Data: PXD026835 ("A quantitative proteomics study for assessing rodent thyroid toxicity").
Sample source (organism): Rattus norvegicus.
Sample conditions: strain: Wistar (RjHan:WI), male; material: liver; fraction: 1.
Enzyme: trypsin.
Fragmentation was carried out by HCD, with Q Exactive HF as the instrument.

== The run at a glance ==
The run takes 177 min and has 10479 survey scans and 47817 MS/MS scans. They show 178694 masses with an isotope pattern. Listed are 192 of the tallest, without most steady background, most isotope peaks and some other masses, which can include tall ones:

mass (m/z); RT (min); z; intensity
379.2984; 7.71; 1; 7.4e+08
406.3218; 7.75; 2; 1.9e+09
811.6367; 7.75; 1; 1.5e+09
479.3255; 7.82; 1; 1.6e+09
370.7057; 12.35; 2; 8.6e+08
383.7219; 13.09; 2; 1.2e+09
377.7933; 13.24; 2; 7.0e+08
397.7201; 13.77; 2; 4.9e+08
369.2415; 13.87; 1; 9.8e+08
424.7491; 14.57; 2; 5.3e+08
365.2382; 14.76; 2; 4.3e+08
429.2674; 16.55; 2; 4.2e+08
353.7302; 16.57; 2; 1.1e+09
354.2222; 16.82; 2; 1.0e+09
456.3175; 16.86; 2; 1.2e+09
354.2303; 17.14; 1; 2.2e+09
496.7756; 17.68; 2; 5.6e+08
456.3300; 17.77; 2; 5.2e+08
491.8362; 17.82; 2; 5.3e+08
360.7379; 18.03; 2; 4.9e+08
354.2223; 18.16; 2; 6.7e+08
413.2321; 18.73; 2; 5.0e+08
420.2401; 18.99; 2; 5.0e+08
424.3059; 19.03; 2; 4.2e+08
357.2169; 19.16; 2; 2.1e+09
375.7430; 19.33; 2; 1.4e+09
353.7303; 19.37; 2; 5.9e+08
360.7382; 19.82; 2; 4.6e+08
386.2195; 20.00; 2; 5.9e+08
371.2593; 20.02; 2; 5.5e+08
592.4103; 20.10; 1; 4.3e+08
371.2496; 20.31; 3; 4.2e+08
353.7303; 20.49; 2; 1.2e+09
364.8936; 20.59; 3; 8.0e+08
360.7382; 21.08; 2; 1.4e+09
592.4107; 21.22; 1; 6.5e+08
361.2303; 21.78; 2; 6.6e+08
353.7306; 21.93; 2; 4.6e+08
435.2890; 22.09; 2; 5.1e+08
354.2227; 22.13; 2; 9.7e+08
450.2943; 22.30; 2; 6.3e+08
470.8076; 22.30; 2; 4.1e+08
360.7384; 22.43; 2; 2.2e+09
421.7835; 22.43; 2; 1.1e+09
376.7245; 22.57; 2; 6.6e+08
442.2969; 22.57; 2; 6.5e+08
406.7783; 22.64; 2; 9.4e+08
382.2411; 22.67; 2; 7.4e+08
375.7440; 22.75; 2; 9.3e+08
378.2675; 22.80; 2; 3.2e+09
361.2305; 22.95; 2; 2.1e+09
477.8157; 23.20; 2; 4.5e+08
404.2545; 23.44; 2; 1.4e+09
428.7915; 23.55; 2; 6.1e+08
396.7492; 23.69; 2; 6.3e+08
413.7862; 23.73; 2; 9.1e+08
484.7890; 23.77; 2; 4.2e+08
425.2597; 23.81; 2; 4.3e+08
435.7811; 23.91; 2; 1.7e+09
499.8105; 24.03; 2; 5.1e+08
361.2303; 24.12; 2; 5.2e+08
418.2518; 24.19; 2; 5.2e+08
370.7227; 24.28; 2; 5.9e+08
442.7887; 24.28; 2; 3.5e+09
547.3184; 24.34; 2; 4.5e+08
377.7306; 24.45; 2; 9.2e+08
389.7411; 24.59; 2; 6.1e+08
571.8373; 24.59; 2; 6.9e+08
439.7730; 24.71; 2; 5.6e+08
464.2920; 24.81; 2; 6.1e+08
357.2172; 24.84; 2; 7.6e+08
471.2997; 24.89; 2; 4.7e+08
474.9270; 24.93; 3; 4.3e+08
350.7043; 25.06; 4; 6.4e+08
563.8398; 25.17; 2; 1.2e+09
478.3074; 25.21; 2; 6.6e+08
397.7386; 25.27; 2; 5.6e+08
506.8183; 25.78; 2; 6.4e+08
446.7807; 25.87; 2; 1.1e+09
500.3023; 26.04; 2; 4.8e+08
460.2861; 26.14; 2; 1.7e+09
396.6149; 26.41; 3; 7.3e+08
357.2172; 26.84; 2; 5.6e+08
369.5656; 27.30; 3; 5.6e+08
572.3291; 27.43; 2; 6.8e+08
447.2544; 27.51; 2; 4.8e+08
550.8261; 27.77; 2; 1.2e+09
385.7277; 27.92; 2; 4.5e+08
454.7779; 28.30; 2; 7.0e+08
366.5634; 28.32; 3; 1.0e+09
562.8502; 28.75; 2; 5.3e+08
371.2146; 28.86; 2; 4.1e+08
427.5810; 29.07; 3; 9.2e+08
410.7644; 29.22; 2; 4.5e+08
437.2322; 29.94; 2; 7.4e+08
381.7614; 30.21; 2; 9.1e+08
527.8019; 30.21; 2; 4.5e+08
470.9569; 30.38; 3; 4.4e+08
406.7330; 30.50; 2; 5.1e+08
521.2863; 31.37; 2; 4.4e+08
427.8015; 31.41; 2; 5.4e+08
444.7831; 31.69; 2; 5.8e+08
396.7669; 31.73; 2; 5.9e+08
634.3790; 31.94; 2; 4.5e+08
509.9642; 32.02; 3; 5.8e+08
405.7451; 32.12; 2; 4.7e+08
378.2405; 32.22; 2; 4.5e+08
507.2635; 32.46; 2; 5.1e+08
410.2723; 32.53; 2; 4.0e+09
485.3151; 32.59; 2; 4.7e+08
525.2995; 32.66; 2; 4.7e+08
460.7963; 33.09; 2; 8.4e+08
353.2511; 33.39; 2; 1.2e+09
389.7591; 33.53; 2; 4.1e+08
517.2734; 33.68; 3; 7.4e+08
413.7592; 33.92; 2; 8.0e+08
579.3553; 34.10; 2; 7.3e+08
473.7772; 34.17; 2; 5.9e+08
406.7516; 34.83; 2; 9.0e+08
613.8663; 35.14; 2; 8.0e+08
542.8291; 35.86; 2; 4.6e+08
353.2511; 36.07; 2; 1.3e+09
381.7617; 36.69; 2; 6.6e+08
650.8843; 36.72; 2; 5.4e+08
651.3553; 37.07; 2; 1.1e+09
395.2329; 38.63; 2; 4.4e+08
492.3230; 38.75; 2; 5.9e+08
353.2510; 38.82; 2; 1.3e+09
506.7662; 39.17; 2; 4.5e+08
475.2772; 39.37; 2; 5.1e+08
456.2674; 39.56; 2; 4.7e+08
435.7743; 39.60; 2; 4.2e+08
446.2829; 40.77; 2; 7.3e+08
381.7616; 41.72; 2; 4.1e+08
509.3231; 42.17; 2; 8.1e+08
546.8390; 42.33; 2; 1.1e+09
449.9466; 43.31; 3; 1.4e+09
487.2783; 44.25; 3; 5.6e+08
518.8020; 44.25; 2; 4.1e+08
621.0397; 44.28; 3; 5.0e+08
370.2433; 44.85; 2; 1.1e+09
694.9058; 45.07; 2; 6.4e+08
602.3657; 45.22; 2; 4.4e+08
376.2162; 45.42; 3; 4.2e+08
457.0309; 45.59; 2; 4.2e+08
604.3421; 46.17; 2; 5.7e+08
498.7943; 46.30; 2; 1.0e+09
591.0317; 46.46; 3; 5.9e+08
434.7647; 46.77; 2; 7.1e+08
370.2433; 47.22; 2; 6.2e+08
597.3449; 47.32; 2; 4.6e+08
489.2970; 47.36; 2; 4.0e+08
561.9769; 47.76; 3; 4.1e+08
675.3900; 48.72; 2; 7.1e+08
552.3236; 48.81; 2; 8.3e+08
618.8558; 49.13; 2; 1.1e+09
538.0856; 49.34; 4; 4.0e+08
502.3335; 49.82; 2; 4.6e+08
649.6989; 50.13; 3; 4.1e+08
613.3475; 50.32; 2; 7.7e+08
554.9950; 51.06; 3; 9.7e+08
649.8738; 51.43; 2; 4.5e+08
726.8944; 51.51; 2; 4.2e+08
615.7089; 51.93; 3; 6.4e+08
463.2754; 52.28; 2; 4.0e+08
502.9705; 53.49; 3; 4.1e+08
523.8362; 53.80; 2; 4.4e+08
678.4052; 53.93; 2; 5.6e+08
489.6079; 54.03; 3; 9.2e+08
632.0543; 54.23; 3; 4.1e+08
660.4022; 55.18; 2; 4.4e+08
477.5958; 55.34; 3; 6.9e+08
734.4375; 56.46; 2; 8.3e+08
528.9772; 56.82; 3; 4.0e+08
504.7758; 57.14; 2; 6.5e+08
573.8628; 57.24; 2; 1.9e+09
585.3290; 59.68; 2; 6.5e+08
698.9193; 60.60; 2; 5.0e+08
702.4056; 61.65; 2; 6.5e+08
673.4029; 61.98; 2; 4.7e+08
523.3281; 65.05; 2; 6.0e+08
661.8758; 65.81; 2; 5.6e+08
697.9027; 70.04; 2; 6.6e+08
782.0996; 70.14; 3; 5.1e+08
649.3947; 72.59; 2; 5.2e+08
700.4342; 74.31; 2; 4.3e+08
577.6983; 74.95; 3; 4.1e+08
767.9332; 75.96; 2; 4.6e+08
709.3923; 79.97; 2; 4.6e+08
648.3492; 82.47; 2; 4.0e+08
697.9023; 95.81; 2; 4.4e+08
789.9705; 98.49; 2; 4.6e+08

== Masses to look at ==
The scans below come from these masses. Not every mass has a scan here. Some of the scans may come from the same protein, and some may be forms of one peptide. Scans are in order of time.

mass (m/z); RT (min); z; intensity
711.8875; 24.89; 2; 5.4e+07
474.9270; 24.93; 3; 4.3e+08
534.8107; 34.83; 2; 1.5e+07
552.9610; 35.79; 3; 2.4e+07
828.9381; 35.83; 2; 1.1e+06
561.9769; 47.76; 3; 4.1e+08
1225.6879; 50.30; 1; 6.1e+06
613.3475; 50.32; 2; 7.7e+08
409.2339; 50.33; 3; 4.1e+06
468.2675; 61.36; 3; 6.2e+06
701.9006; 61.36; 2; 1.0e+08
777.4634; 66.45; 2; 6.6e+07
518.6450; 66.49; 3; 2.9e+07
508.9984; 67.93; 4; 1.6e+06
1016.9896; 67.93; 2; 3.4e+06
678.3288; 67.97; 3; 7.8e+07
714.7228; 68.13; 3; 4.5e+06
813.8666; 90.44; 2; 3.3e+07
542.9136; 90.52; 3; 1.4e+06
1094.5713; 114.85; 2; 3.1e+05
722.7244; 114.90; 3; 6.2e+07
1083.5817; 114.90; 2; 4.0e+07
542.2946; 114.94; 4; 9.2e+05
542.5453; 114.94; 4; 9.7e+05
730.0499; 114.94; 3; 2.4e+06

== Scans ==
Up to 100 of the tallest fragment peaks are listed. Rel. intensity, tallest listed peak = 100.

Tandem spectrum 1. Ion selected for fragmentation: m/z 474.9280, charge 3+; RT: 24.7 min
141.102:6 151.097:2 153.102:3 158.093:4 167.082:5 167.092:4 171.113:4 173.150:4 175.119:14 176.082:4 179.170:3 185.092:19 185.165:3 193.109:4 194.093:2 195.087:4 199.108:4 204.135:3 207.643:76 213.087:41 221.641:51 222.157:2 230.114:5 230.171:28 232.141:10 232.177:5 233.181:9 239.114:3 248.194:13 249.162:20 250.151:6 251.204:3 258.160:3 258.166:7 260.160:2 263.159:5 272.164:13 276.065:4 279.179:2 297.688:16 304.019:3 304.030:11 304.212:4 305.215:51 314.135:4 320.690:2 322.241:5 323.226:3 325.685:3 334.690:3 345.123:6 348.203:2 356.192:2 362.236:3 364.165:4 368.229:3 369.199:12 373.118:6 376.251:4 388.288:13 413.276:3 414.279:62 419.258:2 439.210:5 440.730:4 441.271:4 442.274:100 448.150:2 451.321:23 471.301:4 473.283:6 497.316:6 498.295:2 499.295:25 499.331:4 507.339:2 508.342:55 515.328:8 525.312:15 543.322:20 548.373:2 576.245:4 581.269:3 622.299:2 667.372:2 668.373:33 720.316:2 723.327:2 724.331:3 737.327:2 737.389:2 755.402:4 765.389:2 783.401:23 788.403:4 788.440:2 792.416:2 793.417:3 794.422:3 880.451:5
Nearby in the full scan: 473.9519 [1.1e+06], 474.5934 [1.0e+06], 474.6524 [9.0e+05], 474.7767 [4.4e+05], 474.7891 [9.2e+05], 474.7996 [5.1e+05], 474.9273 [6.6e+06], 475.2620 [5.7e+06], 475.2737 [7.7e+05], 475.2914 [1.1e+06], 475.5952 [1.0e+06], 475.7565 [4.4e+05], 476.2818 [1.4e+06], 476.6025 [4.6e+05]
Peak labels: y1 +K(+304.21) at 451.321; y2 +G at 508.342; y3 +C(+57.02) at 668.373; y3++ at 334.690; y4 +D at 783.401; y5 +P at 880.451; y5++ at 440.730; b1 +(+304.21)-H at 442.274; b1++ at 221.641; b2 +T at 543.322; b2++ at 272.164; b3++ +P at 320.690; b4 +D at 755.402; y4-H2O at 765.389; b2-H2O at 525.312; b2-H2O++ at 263.159; b4-H2O at 737.389; b4-H2O++ at 369.199; a1 at 414.279; a2 at 515.328; int(TP-CO) at 171.113; int(PD-CO) at 185.092; int(TP) at 199.108; int(PD) at 213.087; int(DC(+57.02)) at 276.065; int(TPD) at 314.135; int(PDC(+57.02)) at 373.118; tag ion at 305.215
Shortlist:
1. (+304.21)-HTPDC(+57.02)GK(+304.21), probability 0.98
Protein: Betaine--homocysteine S-methyltransferase 1 (Bhmt, O09171) (or a close relative)

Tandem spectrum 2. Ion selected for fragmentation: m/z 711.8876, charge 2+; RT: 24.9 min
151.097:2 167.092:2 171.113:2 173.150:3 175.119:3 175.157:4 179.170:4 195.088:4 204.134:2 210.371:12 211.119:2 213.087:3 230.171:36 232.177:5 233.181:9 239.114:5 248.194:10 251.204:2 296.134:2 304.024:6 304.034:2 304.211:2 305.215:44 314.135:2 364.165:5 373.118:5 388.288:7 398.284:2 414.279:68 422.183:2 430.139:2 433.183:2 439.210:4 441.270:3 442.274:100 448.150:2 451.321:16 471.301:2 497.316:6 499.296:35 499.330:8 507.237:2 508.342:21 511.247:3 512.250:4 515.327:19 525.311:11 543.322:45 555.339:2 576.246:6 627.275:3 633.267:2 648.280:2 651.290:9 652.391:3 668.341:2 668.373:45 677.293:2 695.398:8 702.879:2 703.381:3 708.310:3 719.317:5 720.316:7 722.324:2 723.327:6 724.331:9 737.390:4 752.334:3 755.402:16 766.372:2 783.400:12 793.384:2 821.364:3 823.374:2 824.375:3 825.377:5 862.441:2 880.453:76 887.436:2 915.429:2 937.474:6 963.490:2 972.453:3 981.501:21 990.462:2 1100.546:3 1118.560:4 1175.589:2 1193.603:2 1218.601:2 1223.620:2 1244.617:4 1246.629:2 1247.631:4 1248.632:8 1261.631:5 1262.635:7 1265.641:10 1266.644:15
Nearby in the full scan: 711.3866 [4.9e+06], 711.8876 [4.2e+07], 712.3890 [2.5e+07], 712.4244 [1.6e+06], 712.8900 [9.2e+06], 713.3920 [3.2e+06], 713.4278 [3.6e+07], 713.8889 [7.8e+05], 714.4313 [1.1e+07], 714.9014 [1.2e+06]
The same neutral mass as scan 1, at another charge and at about the same time. Recurring here: scan 1's b1, b2, b4, y1, y2, y3, y4 and y5.
Peak labels: y1 +K(+304.21) at 451.321; y2 +G at 508.342; y3 +C(+57.02) at 668.373; y4 +D at 783.400; y5 +P at 880.453; y6 +T at 981.501; b1 +(+304.21)-H at 442.274; b2 +T at 543.322; b4 +PD at 755.402; b5 +C(+57.02) at 915.429; b6 +G at 972.453; y4-NH3 at 766.372; y5-H2O at 862.441; y6-H2O at 963.490; b2-H2O at 525.311; b4-H2O at 737.390; a1 at 414.279; a2 at 515.327; a5 at 887.436; precursor-H2O++ at 702.879; int(PD) at 213.087; int(TPD) at 314.135; int(PDC(+57.02)) at 373.118; int(PDC(+57.02)G) at 430.139; tag ion at 305.215; precursor-H2O++ M+1 at 703.381
Shortlist:
1. (+304.21)-HTPDC(+57.02)GK(+304.21), probability 0.99
Protein: Betaine--homocysteine S-methyltransferase 1 (Bhmt, O09171) (or a close relative)

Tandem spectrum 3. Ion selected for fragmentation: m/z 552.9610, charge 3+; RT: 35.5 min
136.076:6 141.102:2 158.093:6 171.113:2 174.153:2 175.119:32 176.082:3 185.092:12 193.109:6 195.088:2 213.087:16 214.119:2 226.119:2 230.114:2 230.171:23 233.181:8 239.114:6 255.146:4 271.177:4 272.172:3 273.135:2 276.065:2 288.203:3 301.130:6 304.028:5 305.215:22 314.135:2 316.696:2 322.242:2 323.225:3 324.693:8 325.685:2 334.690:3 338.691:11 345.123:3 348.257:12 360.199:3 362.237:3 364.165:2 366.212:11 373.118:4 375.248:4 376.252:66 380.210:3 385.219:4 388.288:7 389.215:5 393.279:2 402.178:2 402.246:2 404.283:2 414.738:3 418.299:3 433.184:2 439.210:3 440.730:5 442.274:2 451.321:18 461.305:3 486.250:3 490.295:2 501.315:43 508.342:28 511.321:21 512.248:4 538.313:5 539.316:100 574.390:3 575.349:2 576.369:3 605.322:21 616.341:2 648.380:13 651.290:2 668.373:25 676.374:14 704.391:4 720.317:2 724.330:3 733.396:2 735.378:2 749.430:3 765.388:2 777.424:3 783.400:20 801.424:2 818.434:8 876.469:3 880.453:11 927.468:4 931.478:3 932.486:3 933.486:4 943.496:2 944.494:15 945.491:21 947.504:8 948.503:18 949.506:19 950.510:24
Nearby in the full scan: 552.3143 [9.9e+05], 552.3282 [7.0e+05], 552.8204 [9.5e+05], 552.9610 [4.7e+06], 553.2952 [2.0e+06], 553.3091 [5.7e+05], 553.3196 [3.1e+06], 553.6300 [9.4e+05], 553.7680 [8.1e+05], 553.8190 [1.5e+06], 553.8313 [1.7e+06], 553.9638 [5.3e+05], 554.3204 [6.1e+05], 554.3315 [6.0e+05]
Relative to scan 1, this peptide measures about 234.10 Da heavier. Shared peaks include scan 1's y1, y2, y3, y3++, y4, y5 and y5++. Moved by the same mass, divided by the ion's charge: that scan's b1 to 676.374 (b3 here), b1++ to 338.691 (b3++ here), b2 to 777.424 (b4 here), b2++ to 389.215 (b4++ here).
Peak labels: y1 +K(+304.21) at 451.321; y2 +G at 508.342; y3 +C(+57.02) at 668.373; y3++ at 334.690; y4 +D at 783.400; y5 +P at 880.453; y5++ at 440.730; b1 +(+304.21)-A at 376.252; b2 +Y at 539.316; b3 +H at 676.374; b3++ at 338.691; b4 +T at 777.424; b4++ at 389.215; y4-H2O at 765.388; b4-H2O++ at 380.210; b6-H2O++ at 486.250; a1 at 348.257; a2 at 511.321; a3 at 648.380; a4 at 749.430; int(PD-CO) at 185.092; int(PD) at 213.087; int(HT) at 239.114; int(YH-CO) at 273.135; int(DC(+57.02)) at 276.065; int(YH) at 301.130; int(TPD) at 314.135; int(PDC(+57.02)) at 373.118; int(YHT) at 402.178; immonium Y at 136.076; tag ion at 305.215
Shortlist:
1. (+304.21)-AYHTPDC(+57.02)GK(+304.21), probability 0.99
Protein: Betaine--homocysteine S-methyltransferase 1 (Bhmt, O09171)

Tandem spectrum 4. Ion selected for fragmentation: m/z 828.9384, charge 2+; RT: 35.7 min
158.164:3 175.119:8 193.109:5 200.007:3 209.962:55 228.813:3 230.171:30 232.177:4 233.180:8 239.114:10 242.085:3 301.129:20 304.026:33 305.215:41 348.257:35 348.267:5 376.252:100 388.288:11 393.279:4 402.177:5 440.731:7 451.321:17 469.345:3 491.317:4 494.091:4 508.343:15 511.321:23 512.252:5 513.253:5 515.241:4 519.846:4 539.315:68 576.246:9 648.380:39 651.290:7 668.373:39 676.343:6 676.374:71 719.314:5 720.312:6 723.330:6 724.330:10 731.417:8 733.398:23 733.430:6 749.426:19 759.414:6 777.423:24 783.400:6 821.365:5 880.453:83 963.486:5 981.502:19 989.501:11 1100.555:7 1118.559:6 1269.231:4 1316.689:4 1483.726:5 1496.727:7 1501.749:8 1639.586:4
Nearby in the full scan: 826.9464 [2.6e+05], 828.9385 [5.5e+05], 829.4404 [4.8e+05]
Same neutral mass as scan 3, in a different charge state and at about the same time. Shared peaks include that scan's b3, b4, y1, y2, y3, y4, y5 and y5++.
Peak labels: y1 +K(+304.21) at 451.321; y2 +G at 508.343; y3 +C(+57.02) at 668.373; y4 +D at 783.400; y5 +P at 880.453; y5++ at 440.731; y6 +T at 981.502; y7 +H at 1118.559; b1 +(+304.21)-A at 376.252; b2 +Y at 539.315; b3 +H at 676.374; b4 +T at 777.423; b6 +PD at 989.501; y2-NH3 at 491.317; y6-H2O at 963.486; y7-H2O at 1100.555; b4-H2O at 759.414; a1 at 348.257; a2 at 511.321; a3 at 648.380; a4 at 749.426; int(HT) at 239.114; int(YH) at 301.129; int(YHT) at 402.177; tag ion at 305.215
Shortlist:
1. (+304.21)-AYHTPDC(+57.02)GK(+304.21), probability 0.99
Protein: Betaine--homocysteine S-methyltransferase 1 (Bhmt, O09171)

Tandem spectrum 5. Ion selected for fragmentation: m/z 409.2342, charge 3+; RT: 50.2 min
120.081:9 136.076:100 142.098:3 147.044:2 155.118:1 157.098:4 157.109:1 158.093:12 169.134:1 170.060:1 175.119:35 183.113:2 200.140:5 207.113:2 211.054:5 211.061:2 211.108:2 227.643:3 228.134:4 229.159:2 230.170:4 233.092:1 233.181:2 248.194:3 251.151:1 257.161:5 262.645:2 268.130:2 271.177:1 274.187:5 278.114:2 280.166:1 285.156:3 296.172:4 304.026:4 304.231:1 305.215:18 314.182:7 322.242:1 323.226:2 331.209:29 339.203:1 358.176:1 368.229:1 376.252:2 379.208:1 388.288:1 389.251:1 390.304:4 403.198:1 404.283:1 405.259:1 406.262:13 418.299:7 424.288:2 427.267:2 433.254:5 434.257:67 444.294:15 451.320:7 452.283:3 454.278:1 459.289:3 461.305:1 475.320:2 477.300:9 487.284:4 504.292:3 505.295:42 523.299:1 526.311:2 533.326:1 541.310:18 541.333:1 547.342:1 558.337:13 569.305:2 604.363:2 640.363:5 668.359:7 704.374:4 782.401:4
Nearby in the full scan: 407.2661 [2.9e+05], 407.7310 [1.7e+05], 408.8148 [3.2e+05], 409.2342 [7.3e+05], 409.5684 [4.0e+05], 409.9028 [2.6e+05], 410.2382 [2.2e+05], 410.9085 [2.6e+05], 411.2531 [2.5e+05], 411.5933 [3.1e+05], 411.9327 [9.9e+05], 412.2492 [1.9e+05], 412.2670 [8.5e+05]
Peak labels: y1 +R at 175.119; y2 +V at 274.187; y3 +G at 331.209; y4 +L at 444.294; y5 +N at 558.337; b1 +(+304.21)-E at 434.257; b2 +A at 505.295; b3 +Y at 668.359; b4 +N at 782.401; y1-H2O at 157.109; y1-NH3 at 158.093; y2-NH3 at 257.161; y3-NH3 at 314.182; y4-NH3 at 427.267; y5-NH3 at 541.310; y6-NH3 at 704.374; b2-H2O at 487.284; a1 at 406.262; a2 at 477.300; a3 at 640.363; int(GV) at 157.098; int(NL-CO) at 200.140; int(NL) at 228.134; int(YN) at 278.114; int(NLG) at 285.156; immonium Y at 136.076; tag ion at 305.215
Shortlist:
1. (+304.21)-EAYNLGVR, probability 0.99
Protein: Betaine--homocysteine S-methyltransferase 1 (Bhmt, O09171) (or a close relative)

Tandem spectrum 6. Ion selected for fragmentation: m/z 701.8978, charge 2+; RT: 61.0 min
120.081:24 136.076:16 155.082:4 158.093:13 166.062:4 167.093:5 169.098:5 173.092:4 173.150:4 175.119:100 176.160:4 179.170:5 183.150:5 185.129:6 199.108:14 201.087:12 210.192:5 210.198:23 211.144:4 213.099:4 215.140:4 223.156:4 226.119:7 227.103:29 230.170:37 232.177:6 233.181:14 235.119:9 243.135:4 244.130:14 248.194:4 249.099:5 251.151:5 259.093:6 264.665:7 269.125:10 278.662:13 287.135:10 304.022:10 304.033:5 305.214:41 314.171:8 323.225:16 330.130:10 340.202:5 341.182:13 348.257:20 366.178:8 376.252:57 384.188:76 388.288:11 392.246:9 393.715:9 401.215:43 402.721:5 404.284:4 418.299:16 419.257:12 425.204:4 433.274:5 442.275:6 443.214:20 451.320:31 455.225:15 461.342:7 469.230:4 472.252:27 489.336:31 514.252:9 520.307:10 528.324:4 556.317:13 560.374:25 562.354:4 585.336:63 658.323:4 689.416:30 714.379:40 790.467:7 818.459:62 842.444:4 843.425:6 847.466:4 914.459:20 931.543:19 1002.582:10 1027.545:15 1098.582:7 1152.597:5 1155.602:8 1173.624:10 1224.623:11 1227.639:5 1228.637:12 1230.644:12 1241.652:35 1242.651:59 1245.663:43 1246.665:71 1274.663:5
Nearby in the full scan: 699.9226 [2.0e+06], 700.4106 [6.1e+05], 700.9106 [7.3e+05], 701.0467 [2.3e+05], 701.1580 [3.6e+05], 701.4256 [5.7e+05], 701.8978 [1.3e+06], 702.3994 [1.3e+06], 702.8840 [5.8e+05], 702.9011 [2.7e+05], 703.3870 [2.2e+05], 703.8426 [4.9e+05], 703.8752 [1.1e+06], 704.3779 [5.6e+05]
Peak labels: y1 +R at 175.119; y3 +PE at 401.215; y4 +A at 472.252; y5 +L at 585.336; y6 +E at 714.379; y7 +E at 843.425; y8 +A at 914.459; y9 +I at 1027.545; b1 +(+304.21)-A at 376.252; b2 +I at 489.336; b3 +A at 560.374; b4 +E at 689.416; b5 +E at 818.459; b6 +L at 931.543; b7 +A at 1002.582; y1-NH3 at 158.093; y2-NH3 at 287.135; y3-NH3 at 384.188; y4-NH3 at 455.225; a1 at 348.257; a2 at 461.342; a5 at 790.467; int(AP) at 169.098; int(AE-CO) at 173.092; int(IA) at 185.129; int(PE-CO) at 199.108; int(AE) at 201.087; int(EL-CO) at 215.140; int(PE) at 227.103; int(EL) at 243.135; int(EE) at 259.093; int(IAE) at 314.171; int(AEE) at 330.130; int(IAEE) at 443.214; tag ion at 305.214
Shortlist:
1. (+304.21)-AIAEELAPER, probability 0.99
Protein: Betaine--homocysteine S-methyltransferase 1 (Bhmt, O09171) (or a close relative)

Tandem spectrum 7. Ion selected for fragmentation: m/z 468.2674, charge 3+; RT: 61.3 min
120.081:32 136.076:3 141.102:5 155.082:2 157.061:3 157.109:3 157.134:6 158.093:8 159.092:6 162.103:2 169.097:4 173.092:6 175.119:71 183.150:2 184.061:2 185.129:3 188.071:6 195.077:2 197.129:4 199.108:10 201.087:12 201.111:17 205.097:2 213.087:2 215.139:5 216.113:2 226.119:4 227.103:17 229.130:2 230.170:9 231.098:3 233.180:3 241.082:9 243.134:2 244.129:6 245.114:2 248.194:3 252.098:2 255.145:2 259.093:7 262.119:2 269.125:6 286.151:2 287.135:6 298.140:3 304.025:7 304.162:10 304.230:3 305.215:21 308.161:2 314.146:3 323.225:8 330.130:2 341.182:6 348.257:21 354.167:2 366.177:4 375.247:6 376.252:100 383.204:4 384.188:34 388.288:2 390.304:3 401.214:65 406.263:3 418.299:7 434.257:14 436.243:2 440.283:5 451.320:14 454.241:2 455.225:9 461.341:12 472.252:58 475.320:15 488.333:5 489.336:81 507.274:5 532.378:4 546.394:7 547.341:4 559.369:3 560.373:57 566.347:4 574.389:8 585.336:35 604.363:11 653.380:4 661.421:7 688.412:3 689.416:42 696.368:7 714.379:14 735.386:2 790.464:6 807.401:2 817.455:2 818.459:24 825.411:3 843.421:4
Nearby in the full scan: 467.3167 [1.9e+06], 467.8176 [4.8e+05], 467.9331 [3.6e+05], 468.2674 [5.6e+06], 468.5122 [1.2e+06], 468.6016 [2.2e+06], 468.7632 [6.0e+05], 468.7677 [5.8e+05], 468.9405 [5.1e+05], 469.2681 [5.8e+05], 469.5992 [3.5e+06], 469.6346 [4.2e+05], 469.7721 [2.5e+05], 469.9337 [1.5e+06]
The same neutral mass as scan 6, at another charge and at about the same time. The peaks in common include scan 6's b4, b5, y1, y3, y4, y5, y6 and y7.
Peak labels: y1 +R at 175.119; y2 +E at 304.162; y3 +P at 401.214; y3++ at 201.111; y4 +A at 472.252; y5 +L at 585.336; y6 +E at 714.379; y7 +E at 843.421; b1 +(+304.21)-A at 376.252; b2 +I at 489.336; b3 +A at 560.373; b4 +E at 689.416; b5 +E at 818.459; y1-H2O at 157.109; y1-NH3 at 158.093; y2-H2O at 286.151; y2-NH3 at 287.135; y3-H2O at 383.204; y3-NH3 at 384.188; y4-H2O at 454.241; y4-NH3 at 455.225; y6-H2O at 696.368; y7-H2O at 825.411; a1 at 348.257; a2 at 461.341; a3 at 532.378; a4 at 661.421; a5 at 790.464; int(AP-CO) at 141.102; int(IA-CO) at 157.134; int(AP) at 169.097; int(AE-CO) at 173.092; int(IA) at 185.129; int(PE-CO) at 199.108; int(AE) at 201.087; int(EL-CO) at 215.139; int(PE) at 227.103; int(EE-CO) at 231.098; int(EE-H2O) at 241.082; int(EL) at 243.134; int(EE) at 259.093; int(APE) at 298.140; int(AEE) at 330.130; tag ion at 305.215
Shortlist:
1. (+304.21)-AIAEELAPER, probability 0.99
Protein: Betaine--homocysteine S-methyltransferase 1 (Bhmt, O09171) (or a close relative)

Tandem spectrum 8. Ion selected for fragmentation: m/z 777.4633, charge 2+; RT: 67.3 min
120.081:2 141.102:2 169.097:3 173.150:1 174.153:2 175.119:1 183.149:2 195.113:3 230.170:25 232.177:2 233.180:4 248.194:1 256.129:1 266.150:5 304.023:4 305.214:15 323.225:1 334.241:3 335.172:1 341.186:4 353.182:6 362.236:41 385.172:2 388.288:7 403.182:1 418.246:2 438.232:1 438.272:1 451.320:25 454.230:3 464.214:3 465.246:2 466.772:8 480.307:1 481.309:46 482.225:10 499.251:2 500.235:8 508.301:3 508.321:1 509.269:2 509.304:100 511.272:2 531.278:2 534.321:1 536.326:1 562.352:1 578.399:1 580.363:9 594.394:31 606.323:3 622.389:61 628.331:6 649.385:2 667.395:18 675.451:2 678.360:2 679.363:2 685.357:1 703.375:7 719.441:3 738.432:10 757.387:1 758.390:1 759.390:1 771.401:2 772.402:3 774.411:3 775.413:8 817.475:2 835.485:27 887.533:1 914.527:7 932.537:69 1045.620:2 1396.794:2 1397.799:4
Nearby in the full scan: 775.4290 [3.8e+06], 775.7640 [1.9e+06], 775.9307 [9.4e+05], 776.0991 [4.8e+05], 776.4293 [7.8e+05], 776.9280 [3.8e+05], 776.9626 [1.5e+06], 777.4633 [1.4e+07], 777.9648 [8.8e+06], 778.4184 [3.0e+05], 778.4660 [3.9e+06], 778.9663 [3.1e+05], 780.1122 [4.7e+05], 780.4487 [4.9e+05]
Peak labels: y1 +K(+304.21) at 451.320; y2 +E at 580.363; y3 +S at 667.395; y4 +A at 738.432; y5 +P at 835.485; y5++ at 418.246; y6 +P at 932.537; y6++ at 466.772; y7 +L at 1045.620; b1 +(+304.21)-G at 362.236; b2 +F at 509.304; b3 +L at 622.389; b4 +P at 719.441; b6 +PA at 887.533; y2-H2O at 562.352; y3-H2O at 649.385; y5-H2O at 817.475; y6-H2O at 914.527; a1 at 334.241; a2 at 481.309; a3 at 594.394; int(PA-CO) at 141.102; int(PA) at 169.097; int(PP) at 195.113; int(PAS) at 256.129; int(PPA) at 266.150; int(PPAS) at 353.182; int(PASE) at 385.172; int(PPASE) at 482.225; immonium F at 120.081; tag ion at 305.214
Shortlist:
1. (+304.21)-GFLPPASEK(+304.21), probability 0.99
Protein: Betaine--homocysteine S-methyltransferase 1 (Bhmt, O09171) (or a close relative)

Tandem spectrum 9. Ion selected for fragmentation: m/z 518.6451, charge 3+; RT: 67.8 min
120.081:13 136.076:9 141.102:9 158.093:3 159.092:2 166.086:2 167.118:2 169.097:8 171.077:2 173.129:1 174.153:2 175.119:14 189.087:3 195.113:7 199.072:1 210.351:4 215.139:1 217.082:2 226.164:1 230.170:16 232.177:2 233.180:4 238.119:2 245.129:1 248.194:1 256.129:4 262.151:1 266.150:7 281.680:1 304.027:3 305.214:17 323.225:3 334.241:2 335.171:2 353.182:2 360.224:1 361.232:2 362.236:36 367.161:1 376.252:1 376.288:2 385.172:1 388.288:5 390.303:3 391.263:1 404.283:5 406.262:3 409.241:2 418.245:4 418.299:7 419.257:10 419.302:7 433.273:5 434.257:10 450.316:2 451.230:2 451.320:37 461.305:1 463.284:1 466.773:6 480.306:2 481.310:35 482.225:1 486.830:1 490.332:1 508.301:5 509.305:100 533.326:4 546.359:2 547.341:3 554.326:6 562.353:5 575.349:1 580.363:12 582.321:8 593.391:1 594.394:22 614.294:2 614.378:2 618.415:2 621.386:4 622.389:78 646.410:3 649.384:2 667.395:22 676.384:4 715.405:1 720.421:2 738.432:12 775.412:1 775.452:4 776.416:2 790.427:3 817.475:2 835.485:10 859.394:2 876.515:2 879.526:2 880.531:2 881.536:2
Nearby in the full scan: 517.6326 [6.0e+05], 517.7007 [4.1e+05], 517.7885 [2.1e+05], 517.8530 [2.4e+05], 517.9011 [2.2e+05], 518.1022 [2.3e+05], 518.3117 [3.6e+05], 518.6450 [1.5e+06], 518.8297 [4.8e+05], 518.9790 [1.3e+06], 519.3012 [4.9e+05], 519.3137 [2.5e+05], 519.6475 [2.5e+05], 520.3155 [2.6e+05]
The same neutral mass as scan 8, in a different charge state and at about the same time. Shared peaks include that scan's b3, y1, y2, y3, y4, y5, y5++ and y6++.
Peak labels: y1 +K(+304.21) at 451.320; y1++ at 226.164; y2 +E at 580.363; y3 +S at 667.395; y4 +A at 738.432; y5 +P at 835.485; y5++ at 418.245; y6++ +P at 466.773; b1 +(+304.21)-G at 362.236; b2 +F at 509.305; b3 +L at 622.389; y2-H2O at 562.353; y2-H2O++ at 281.680; y3-H2O at 649.384; y4-H2O at 720.421; y5-H2O at 817.475; y5-H2O++ at 409.241; a1 at 334.241; a2 at 481.310; a3 at 594.394; int(PA-CO) at 141.102; int(PP-CO) at 167.118; int(PA) at 169.097; int(SE-CO) at 189.087; int(PP) at 195.113; int(SE-H2O) at 199.072; int(SE) at 217.082; int(PAS-H2O) at 238.119; int(PAS) at 256.129; int(PPA) at 266.150; int(PPAS) at 353.182; int(PASE) at 385.172; int(PPASE) at 482.225; immonium F at 120.081; tag ion at 305.214
Shortlist:
1. (+304.21)-GFLPPASEK(+304.21), probability 0.99
Protein: Betaine--homocysteine S-methyltransferase 1 (Bhmt, O09171) (or a close relative)

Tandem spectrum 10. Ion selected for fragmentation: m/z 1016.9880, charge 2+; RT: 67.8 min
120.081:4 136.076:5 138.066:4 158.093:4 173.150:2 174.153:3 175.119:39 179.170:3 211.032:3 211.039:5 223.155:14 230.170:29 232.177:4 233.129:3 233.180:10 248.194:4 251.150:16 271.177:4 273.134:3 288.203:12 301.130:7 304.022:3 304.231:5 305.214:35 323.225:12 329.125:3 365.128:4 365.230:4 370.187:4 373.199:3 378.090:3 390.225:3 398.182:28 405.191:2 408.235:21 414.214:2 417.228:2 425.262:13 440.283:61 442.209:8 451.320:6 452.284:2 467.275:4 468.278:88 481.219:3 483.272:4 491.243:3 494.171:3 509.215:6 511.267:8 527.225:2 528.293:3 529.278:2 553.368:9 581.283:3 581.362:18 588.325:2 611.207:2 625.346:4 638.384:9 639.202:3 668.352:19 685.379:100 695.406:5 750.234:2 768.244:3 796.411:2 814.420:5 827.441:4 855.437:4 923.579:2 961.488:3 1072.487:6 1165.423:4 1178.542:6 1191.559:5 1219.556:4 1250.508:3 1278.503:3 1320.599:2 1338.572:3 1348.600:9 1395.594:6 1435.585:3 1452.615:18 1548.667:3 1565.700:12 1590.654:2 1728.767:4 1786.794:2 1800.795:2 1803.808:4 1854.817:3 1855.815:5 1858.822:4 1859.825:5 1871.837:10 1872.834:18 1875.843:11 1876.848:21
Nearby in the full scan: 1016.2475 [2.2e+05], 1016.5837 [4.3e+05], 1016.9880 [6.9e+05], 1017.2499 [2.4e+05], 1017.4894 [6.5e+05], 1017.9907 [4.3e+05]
Peak labels: y1 +R at 175.119; y2 +I at 288.203; y3 +H at 425.262; y4 +Y at 588.325; y5 +P at 685.379; y6 +E at 814.420; y7 +F at 961.488; y9 +C(+57.02)G at 1178.542; y10 +C(+57.02) at 1338.572; y11 +G at 1395.594; y12 +G at 1452.615; y13 +I at 1565.700; b1 +(+304.21)-Y at 468.278; b2 +I at 581.362; b3 +G at 638.384; b4 +G at 695.406; b5 +C(+57.02) at 855.437; b7 +C(+57.02)G at 1072.487; b8 +F at 1219.556; b9 +E at 1348.600; y1-NH3 at 158.093; y2-NH3 at 271.177; y3-NH3 at 408.235; y5-NH3 at 668.352; y6-H2O at 796.411; y12-NH3 at 1435.585; y13-NH3 at 1548.667; a1 at 440.283; a2 at 553.368; a5 at 827.441; a8 at 1191.559; a9 at 1320.599; int(HI-CO) at 223.155; int(HI) at 251.150; int(YH-CO) at 273.134; int(YH) at 301.130; int(C(+57.02)GF) at 365.128; int(GC(+57.02)C(+57.02)) at 378.090; int(PYH) at 398.182; int(YHI) at 414.214; int(C(+57.02)GFE) at 494.171; int(PYHI) at 511.267; int(EPYH) at 527.225; immonium F at 120.081; immonium Y at 136.076; tag ion at 305.214
Shortlist:
1. (+304.21)-YIGGC(+57.02)C(+57.02)GFEPYHIR, probability 0.99
Protein: Betaine--homocysteine S-methyltransferase 1 (Bhmt, O09171) (or a close relative)

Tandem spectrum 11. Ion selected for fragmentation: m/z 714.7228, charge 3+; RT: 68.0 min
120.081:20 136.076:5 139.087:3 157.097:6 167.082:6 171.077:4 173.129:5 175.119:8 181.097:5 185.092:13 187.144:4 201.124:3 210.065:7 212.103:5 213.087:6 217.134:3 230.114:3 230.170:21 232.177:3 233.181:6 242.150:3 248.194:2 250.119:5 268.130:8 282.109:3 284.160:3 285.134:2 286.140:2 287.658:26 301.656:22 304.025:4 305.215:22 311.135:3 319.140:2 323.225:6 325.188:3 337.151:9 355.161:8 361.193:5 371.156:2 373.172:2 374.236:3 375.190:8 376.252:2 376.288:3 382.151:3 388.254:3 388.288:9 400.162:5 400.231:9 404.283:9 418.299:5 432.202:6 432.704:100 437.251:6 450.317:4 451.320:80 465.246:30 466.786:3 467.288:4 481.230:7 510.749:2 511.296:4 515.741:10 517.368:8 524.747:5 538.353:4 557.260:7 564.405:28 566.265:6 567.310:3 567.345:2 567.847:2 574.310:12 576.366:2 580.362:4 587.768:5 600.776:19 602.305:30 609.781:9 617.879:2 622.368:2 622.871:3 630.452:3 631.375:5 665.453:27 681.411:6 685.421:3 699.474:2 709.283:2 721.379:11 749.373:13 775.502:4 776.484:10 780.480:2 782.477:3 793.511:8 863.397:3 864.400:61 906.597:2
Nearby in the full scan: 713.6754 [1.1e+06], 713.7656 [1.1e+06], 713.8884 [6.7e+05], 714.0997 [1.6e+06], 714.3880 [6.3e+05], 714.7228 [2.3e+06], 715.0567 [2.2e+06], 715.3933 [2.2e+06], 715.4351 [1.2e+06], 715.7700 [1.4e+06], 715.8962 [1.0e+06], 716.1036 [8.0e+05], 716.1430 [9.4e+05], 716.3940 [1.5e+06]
Peak labels: y1 +K(+304.21) at 451.320; y2 +I at 564.405; y3 +T at 665.453; y4 +Q at 793.511; y5 +L at 906.597; b1 +(+304.21)-C(+57.02) at 465.246; b2 +H at 602.305; b2++ at 301.656; b3 +F at 749.373; b3++ at 375.190; b4 +D at 864.400; b4++ at 432.704; b5++ +P at 481.230; b6++ +S at 524.747; y4-H2O at 775.502; y4-NH3 at 776.484; y4-H2O++ at 388.254; y9-NH3++ at 631.375; b6-H2O++ at 515.741; b7-H2O++ at 566.265; b8-H2O++ at 609.781; a1 at 437.251; a2 at 574.310; a3 at 721.379; int(PS-CO) at 157.097; int(PS-H2O) at 167.082; int(SL-CO) at 173.129; int(PS) at 185.092; int(SL) at 201.124; int(QT-H2O) at 212.103; int(DP) at 213.087; int(QT) at 230.114; int(LQ) at 242.150; int(PST-H2O) at 268.130; int(HF) at 285.134; int(PST) at 286.140; int(PSTS) at 373.172; int(HFD) at 400.162; immonium F at 120.081; tag ion at 305.215
Shortlist:
1. (+304.21)-C(+57.02)HFDPSTSLQTIK(+304.21), probability 0.99
Protein: Betaine--homocysteine S-methyltransferase 1 (Bhmt, O09171)

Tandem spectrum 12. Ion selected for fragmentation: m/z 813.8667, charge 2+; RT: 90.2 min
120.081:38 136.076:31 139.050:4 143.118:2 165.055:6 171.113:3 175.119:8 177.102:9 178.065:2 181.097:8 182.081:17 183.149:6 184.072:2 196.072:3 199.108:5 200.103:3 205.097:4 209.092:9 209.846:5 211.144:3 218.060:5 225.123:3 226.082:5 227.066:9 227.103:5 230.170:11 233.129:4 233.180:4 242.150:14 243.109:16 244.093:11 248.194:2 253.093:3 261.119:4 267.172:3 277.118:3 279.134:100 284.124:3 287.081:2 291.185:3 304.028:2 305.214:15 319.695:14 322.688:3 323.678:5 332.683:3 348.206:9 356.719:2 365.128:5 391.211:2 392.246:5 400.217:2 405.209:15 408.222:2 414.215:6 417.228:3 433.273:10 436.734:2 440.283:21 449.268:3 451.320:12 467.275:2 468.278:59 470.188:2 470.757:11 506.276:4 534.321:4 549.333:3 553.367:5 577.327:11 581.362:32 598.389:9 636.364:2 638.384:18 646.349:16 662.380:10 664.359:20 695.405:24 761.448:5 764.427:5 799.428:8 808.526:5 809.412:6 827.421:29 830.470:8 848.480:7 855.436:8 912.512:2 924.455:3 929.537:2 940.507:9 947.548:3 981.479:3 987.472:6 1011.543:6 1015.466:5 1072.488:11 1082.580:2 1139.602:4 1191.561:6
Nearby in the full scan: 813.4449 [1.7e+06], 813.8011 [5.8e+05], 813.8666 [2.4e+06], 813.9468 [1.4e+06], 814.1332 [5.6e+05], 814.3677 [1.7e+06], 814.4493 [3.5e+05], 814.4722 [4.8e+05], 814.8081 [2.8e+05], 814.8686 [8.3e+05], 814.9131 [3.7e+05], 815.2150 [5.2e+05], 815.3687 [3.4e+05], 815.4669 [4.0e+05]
Relative to scan 10, the neutral mass is about 406.24 Da lighter. Shared peaks include that scan's b1, b2, b3, b4, b5 and b7. Moved by the same mass: that scan's y4 to 182.081 (y1 here), y5 to 279.134 (y2 here).
Peak labels: y1 +Y at 182.081; y2 +P at 279.134; b1 +(+304.21)-Y at 468.278; b2 +I at 581.362; b3 +G at 638.384; b4 +G at 695.405; b5 +C(+57.02) at 855.436; b6 +C(+57.02) at 1015.466; b7 +G at 1072.488; a1 at 440.283; a2 at 553.367; a6 at 987.472; int(IG-CO) at 143.118; int(IG) at 171.113; int(GF-CO) at 177.102; int(EP-CO) at 199.108; int(GF) at 205.097; int(EP-H2O) at 209.092; int(GC(+57.02)) at 218.060; int(EP) at 227.103; int(FE) at 277.118; int(C(+57.02)GF) at 365.128; immonium F at 120.081; immonium Y at 136.076; tag ion at 305.214
Shortlist:
1. (+304.21)-YIGGC(+57.02)C(+57.02)GFEPY, probability 0.99
Protein: Betaine--homocysteine S-methyltransferase 1 (Bhmt, O09171) (or a close relative)

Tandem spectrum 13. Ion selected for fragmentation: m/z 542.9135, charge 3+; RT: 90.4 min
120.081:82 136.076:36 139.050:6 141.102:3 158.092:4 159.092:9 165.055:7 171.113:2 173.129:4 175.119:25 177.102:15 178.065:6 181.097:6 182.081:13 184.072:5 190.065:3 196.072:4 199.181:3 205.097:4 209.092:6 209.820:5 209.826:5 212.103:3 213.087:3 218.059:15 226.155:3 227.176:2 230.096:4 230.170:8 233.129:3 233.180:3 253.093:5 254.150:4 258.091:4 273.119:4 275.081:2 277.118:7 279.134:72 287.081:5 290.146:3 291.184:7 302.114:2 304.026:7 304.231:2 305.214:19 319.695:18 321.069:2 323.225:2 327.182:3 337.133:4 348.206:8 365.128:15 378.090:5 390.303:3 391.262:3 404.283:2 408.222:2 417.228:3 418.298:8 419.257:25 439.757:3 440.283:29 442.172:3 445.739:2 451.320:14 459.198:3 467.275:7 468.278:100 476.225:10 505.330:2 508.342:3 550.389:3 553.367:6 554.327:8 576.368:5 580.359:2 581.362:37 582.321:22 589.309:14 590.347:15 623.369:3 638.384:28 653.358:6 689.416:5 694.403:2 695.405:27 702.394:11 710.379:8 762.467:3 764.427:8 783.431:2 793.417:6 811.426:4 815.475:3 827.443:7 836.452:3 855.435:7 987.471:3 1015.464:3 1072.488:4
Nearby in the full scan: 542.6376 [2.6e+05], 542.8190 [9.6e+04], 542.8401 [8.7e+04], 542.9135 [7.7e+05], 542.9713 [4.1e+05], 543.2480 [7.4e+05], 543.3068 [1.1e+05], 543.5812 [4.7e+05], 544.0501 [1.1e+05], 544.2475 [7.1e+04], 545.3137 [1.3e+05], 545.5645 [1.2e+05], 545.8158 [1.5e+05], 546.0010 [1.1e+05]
Same neutral mass as scan 12, at another charge and at about the same time. Recurring here: that scan's b2, b3, b4, b5, b6, b7, y1 and y2.
Peak labels: y1 +Y at 182.081; y2 +P at 279.134; b1 +(+304.21)-Y at 468.278; b2 +I at 581.362; b3 +G at 638.384; b4 +G at 695.405; b5 +C(+57.02) at 855.435; b6 +C(+57.02) at 1015.464; b7 +G at 1072.488; a1 at 440.283; a2 at 553.367; a5 at 827.443; a6 at 987.471; int(IG) at 171.113; int(GF-CO) at 177.102; int(GC(+57.02)-CO) at 190.065; int(GF) at 205.097; int(GC(+57.02)) at 218.059; int(GGC(+57.02)) at 275.081; int(FE) at 277.118; int(C(+57.02)C(+57.02)) at 321.069; int(C(+57.02)GF) at 365.128; int(GC(+57.02)C(+57.02)) at 378.090; immonium F at 120.081; immonium Y at 136.076; tag ion at 305.214
Shortlist:
1. (+304.21)-YIGGC(+57.02)C(+57.02)GFEPY, probability 0.99
Protein: Betaine--homocysteine S-methyltransferase 1 (Bhmt, O09171) (or a close relative)

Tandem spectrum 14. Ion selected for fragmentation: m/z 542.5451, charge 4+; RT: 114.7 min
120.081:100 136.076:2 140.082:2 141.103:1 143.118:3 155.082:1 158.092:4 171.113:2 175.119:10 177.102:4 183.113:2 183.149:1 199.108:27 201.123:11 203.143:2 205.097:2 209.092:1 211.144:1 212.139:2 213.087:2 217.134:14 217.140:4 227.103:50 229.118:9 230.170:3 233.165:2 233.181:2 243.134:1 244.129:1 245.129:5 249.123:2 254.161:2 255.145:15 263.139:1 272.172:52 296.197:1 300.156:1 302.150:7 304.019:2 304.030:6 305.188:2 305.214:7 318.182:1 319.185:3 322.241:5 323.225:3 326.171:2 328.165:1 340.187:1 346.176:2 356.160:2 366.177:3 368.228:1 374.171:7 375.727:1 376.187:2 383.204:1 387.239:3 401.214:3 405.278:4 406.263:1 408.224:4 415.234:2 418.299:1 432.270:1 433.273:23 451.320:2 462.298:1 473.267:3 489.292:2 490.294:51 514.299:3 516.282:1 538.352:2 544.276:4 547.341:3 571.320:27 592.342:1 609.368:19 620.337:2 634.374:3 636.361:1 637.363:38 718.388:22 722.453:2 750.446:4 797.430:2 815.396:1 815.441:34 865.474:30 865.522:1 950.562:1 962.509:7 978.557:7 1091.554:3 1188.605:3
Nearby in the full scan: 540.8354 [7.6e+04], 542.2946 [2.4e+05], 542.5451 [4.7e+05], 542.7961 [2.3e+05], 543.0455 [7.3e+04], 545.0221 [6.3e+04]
Peak labels: y1 +R at 175.119; y2 +P at 272.172; y3 +E at 401.214; y4 +L at 514.299; y5 +G at 571.320; y6 +F at 718.388; y7 +P at 815.441; y7++ at 408.224; y8 +F at 962.509; y9 +E at 1091.554; y10 +P at 1188.605; b1 +(+304.21)-Q at 433.273; b2 +G at 490.294; b3 +F at 637.363; b4 +I at 750.446; b5 +D at 865.474; b6 +L at 978.557; y1-NH3 at 158.092; y2-H2O at 254.161; y2-NH3 at 255.145; y3-H2O at 383.204; y7-H2O at 797.430; b2-NH3 at 473.267; b3-NH3 at 620.337; a1 at 405.278; a2 at 462.298; a3 at 609.368; a4 at 722.453; a6 at 950.562; int(GL-CO) at 143.118; int(GL) at 171.113; int(GF-CO) at 177.102; int(LP-CO) at 183.149; int(PE-CO) at 199.108; int(ID-CO) at 201.123; int(GF) at 205.097; int(PE-H2O) at 209.092; int(LP) at 211.144; int(FP-CO) at 217.134; int(PE) at 227.103; int(ID) at 229.118; int(LE) at 243.134; int(FP) at 245.129; int(GLE) at 300.156; int(PFG) at 302.150; int(GFI) at 318.182; int(DLP) at 326.171; int(LPE) at 340.187; int(PEF-H2O) at 356.160; int(PEF) at 374.171; int(FID) at 376.187; int(PFGL) at 415.234; int(PFGLE) at 544.276; immonium F at 120.081; tag ion at 305.214
Shortlist:
1. (+304.21)-QGFIDLPEFPFGLEPR with an M+1 precursor, probability 0.99
Protein: Betaine--homocysteine S-methyltransferase 1 (Bhmt, O09171)

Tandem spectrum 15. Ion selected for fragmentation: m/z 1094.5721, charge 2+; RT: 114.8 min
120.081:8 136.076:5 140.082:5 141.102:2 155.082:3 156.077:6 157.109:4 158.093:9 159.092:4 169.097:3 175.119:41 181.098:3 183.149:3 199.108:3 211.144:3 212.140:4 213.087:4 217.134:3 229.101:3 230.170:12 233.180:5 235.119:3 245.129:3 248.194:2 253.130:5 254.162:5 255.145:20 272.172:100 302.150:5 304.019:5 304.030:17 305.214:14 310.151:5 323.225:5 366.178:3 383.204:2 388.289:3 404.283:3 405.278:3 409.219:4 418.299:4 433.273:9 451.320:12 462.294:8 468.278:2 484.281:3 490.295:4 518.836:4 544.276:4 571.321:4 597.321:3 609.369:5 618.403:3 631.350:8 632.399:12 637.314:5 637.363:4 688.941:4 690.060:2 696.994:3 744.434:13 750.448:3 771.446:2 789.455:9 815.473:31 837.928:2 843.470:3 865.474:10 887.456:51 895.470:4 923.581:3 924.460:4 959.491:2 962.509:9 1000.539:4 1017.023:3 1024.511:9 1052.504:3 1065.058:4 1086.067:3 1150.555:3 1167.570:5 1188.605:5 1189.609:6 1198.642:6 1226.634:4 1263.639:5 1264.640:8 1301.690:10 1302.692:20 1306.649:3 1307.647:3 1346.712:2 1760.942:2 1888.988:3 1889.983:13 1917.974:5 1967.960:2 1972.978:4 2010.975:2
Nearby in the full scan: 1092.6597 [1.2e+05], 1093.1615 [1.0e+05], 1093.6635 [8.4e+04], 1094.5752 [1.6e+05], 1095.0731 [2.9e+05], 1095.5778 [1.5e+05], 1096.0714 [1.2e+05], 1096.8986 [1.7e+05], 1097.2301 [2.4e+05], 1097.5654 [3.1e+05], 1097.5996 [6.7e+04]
Peak labels: y1 +R at 175.119; y2 +P at 272.172; y5 +GLE at 571.321; y8 +FPF at 962.509; y10 +PE at 1188.605; y11 +L at 1301.690; b1 +(+304.21)-Q at 433.273; b2 +G at 490.295; b3 +F at 637.363; b4 +I at 750.448; b5 +D(+21.98) at 887.456; b6 +L at 1000.539; b8 +PE at 1226.634; y1-H2O at 157.109; y1-NH3 at 158.093; y2-H2O at 254.162; y2-NH3 at 255.145; y3-H2O at 383.204; a1 at 405.278; a3 at 609.369; a8 at 1198.642; precursor-NH3++ at 1086.067; int(LP-CO) at 183.149; int(LP) at 211.144; int(FP-CO) at 217.134; int(FP) at 245.129; int(PFG) at 302.150; int(PFGLE) at 544.276; immonium F at 120.081; tag ion at 305.214; y10 M+1 at 1189.609
Shortlist:
1. (+304.21)-QGFIDLPEFPFGLEPR + a sodium ion in place of a proton (+21.982 Da) (site open), probability 0.90
Protein: Betaine--homocysteine S-methyltransferase 1 (Bhmt, O09171)

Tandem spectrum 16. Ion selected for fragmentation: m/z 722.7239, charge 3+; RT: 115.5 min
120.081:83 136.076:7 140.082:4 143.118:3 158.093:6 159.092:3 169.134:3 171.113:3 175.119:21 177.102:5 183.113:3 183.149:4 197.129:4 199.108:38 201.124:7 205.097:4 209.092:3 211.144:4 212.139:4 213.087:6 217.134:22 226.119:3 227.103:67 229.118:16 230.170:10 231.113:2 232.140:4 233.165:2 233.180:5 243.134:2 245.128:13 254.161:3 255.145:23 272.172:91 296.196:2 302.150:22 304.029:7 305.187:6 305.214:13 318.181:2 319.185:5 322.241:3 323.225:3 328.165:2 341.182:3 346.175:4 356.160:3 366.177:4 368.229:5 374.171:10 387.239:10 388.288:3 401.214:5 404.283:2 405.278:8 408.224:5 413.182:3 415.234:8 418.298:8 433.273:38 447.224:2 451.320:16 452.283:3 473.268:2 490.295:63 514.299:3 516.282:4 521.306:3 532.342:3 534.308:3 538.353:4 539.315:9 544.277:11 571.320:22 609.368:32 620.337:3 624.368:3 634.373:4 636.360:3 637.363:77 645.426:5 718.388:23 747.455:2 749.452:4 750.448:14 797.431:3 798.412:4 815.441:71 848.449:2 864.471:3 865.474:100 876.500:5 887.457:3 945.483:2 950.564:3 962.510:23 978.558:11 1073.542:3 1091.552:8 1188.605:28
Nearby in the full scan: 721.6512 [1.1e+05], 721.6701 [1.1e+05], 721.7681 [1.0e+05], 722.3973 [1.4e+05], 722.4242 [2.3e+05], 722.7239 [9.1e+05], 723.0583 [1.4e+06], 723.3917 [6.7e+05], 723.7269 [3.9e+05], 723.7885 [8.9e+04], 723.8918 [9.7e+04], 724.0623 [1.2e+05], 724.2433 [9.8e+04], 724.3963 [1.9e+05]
Relative to scan 15, the neutral mass is about 21.98 Da lighter. Shared peaks include scan 15's b2, b3, b4, y1, y2, y5, y8 and y10. Moved by the same mass: that scan's b5 to 865.474, b6 to 978.558.
Peak labels: y1 +R at 175.119; y2 +P at 272.172; y3 +E at 401.214; y4 +L at 514.299; y5 +G at 571.320; y6 +F at 718.388; y7 +P at 815.441; y7++ at 408.224; y8 +F at 962.510; y9 +E at 1091.552; y10 +P at 1188.605; b1 +(+304.21)-Q at 433.273; b2 +G at 490.295; b3 +F at 637.363; b4 +I at 750.448; b5 +D at 865.474; b6 +L at 978.558; y1-NH3 at 158.093; y2-H2O at 254.161; y2-NH3 at 255.145; y7-H2O at 797.431; y7-NH3 at 798.412; y8-NH3 at 945.483; y9-H2O at 1073.542; b2-NH3 at 473.268; b3-NH3 at 620.337; b5-NH3 at 848.449; a1 at 405.278; a3 at 609.368; a6 at 950.564; int(GL-CO) at 143.118; int(GL) at 171.113; int(GF-CO) at 177.102; int(LP-CO) at 183.149; int(PE-CO) at 199.108; int(ID-CO) at 201.124; int(GF) at 205.097; int(PE-H2O) at 209.092; int(LP) at 211.144; int(FP-CO) at 217.134; int(PE) at 227.103; int(ID) at 229.118; int(LE) at 243.134; int(FP) at 245.128; int(PFG) at 302.150; int(GFI) at 318.181; int(PEF-H2O) at 356.160; int(PEF) at 374.171; int(PFGL) at 415.234; int(FGLE) at 447.224; int(PFGLE) at 544.277; immonium F at 120.081; tag ion at 305.214
Shortlist:
1. (+304.21)-QGFIDLPEFPFGLEPR, probability 0.99
Protein: Betaine--homocysteine S-methyltransferase 1 (Bhmt, O09171)

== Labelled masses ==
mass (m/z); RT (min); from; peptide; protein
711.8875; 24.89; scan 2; (+304.21)-HTPDC(+57.02)GK(+304.21); Bhmt (or a close relative)
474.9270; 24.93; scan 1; (+304.21)-HTPDC(+57.02)GK(+304.21); Bhmt (or a close relative)
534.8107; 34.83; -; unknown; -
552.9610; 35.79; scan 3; (+304.21)-AYHTPDC(+57.02)GK(+304.21); Bhmt
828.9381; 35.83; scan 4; (+304.21)-AYHTPDC(+57.02)GK(+304.21); Bhmt
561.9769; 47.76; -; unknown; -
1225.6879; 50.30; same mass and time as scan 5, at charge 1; (+304.21)-EAYNLGVR; Bhmt (or a close relative)
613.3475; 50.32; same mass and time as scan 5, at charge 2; (+304.21)-EAYNLGVR; Bhmt (or a close relative)
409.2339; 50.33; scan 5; (+304.21)-EAYNLGVR; Bhmt (or a close relative)
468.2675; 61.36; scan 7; (+304.21)-AIAEELAPER; Bhmt (or a close relative)
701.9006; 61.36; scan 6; (+304.21)-AIAEELAPER; Bhmt (or a close relative)
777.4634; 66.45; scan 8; (+304.21)-GFLPPASEK(+304.21); Bhmt (or a close relative)
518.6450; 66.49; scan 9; (+304.21)-GFLPPASEK(+304.21); Bhmt (or a close relative)
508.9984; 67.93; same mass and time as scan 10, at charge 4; (+304.21)-YIGGC(+57.02)C(+57.02)GFEPYHIR; Bhmt (or a close relative)
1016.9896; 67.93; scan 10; (+304.21)-YIGGC(+57.02)C(+57.02)GFEPYHIR; Bhmt (or a close relative)
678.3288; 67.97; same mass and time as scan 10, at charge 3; (+304.21)-YIGGC(+57.02)C(+57.02)GFEPYHIR; Bhmt (or a close relative)
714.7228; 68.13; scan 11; (+304.21)-C(+57.02)HFDPSTSLQTIK(+304.21); Bhmt
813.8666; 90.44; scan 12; (+304.21)-YIGGC(+57.02)C(+57.02)GFEPY; Bhmt (or a close relative)
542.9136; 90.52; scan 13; (+304.21)-YIGGC(+57.02)C(+57.02)GFEPY; Bhmt (or a close relative)
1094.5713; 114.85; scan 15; (+304.21)-QGFIDLPEFPFGLEPR plus a sodium ion in place of a proton (+21.982 Da), site not determined; Bhmt
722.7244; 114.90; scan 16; (+304.21)-QGFIDLPEFPFGLEPR; Bhmt
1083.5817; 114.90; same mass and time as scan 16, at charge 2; (+304.21)-QGFIDLPEFPFGLEPR; Bhmt
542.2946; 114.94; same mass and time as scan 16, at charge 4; (+304.21)-QGFIDLPEFPFGLEPR; Bhmt
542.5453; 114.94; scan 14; (+304.21)-QGFIDLPEFPFGLEPR with an M+1 precursor; Bhmt
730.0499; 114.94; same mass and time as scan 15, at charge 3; (+304.21)-QGFIDLPEFPFGLEPR plus a sodium ion in place of a proton (+21.982 Da), site not determined; Bhmt

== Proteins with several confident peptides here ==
- Scans 1, 2, 3, 4, 5, 6, 7, 8, 9, 10, 11, 12, 13, 14, 15 and 16: 9 peptides of Betaine--homocysteine S-methyltransferase 1 (Bhmt, O09171). These scans cover residues 217-229, 250-274 and 287-327 of its 407 residues. 6 of the peptides could also come from a close relative.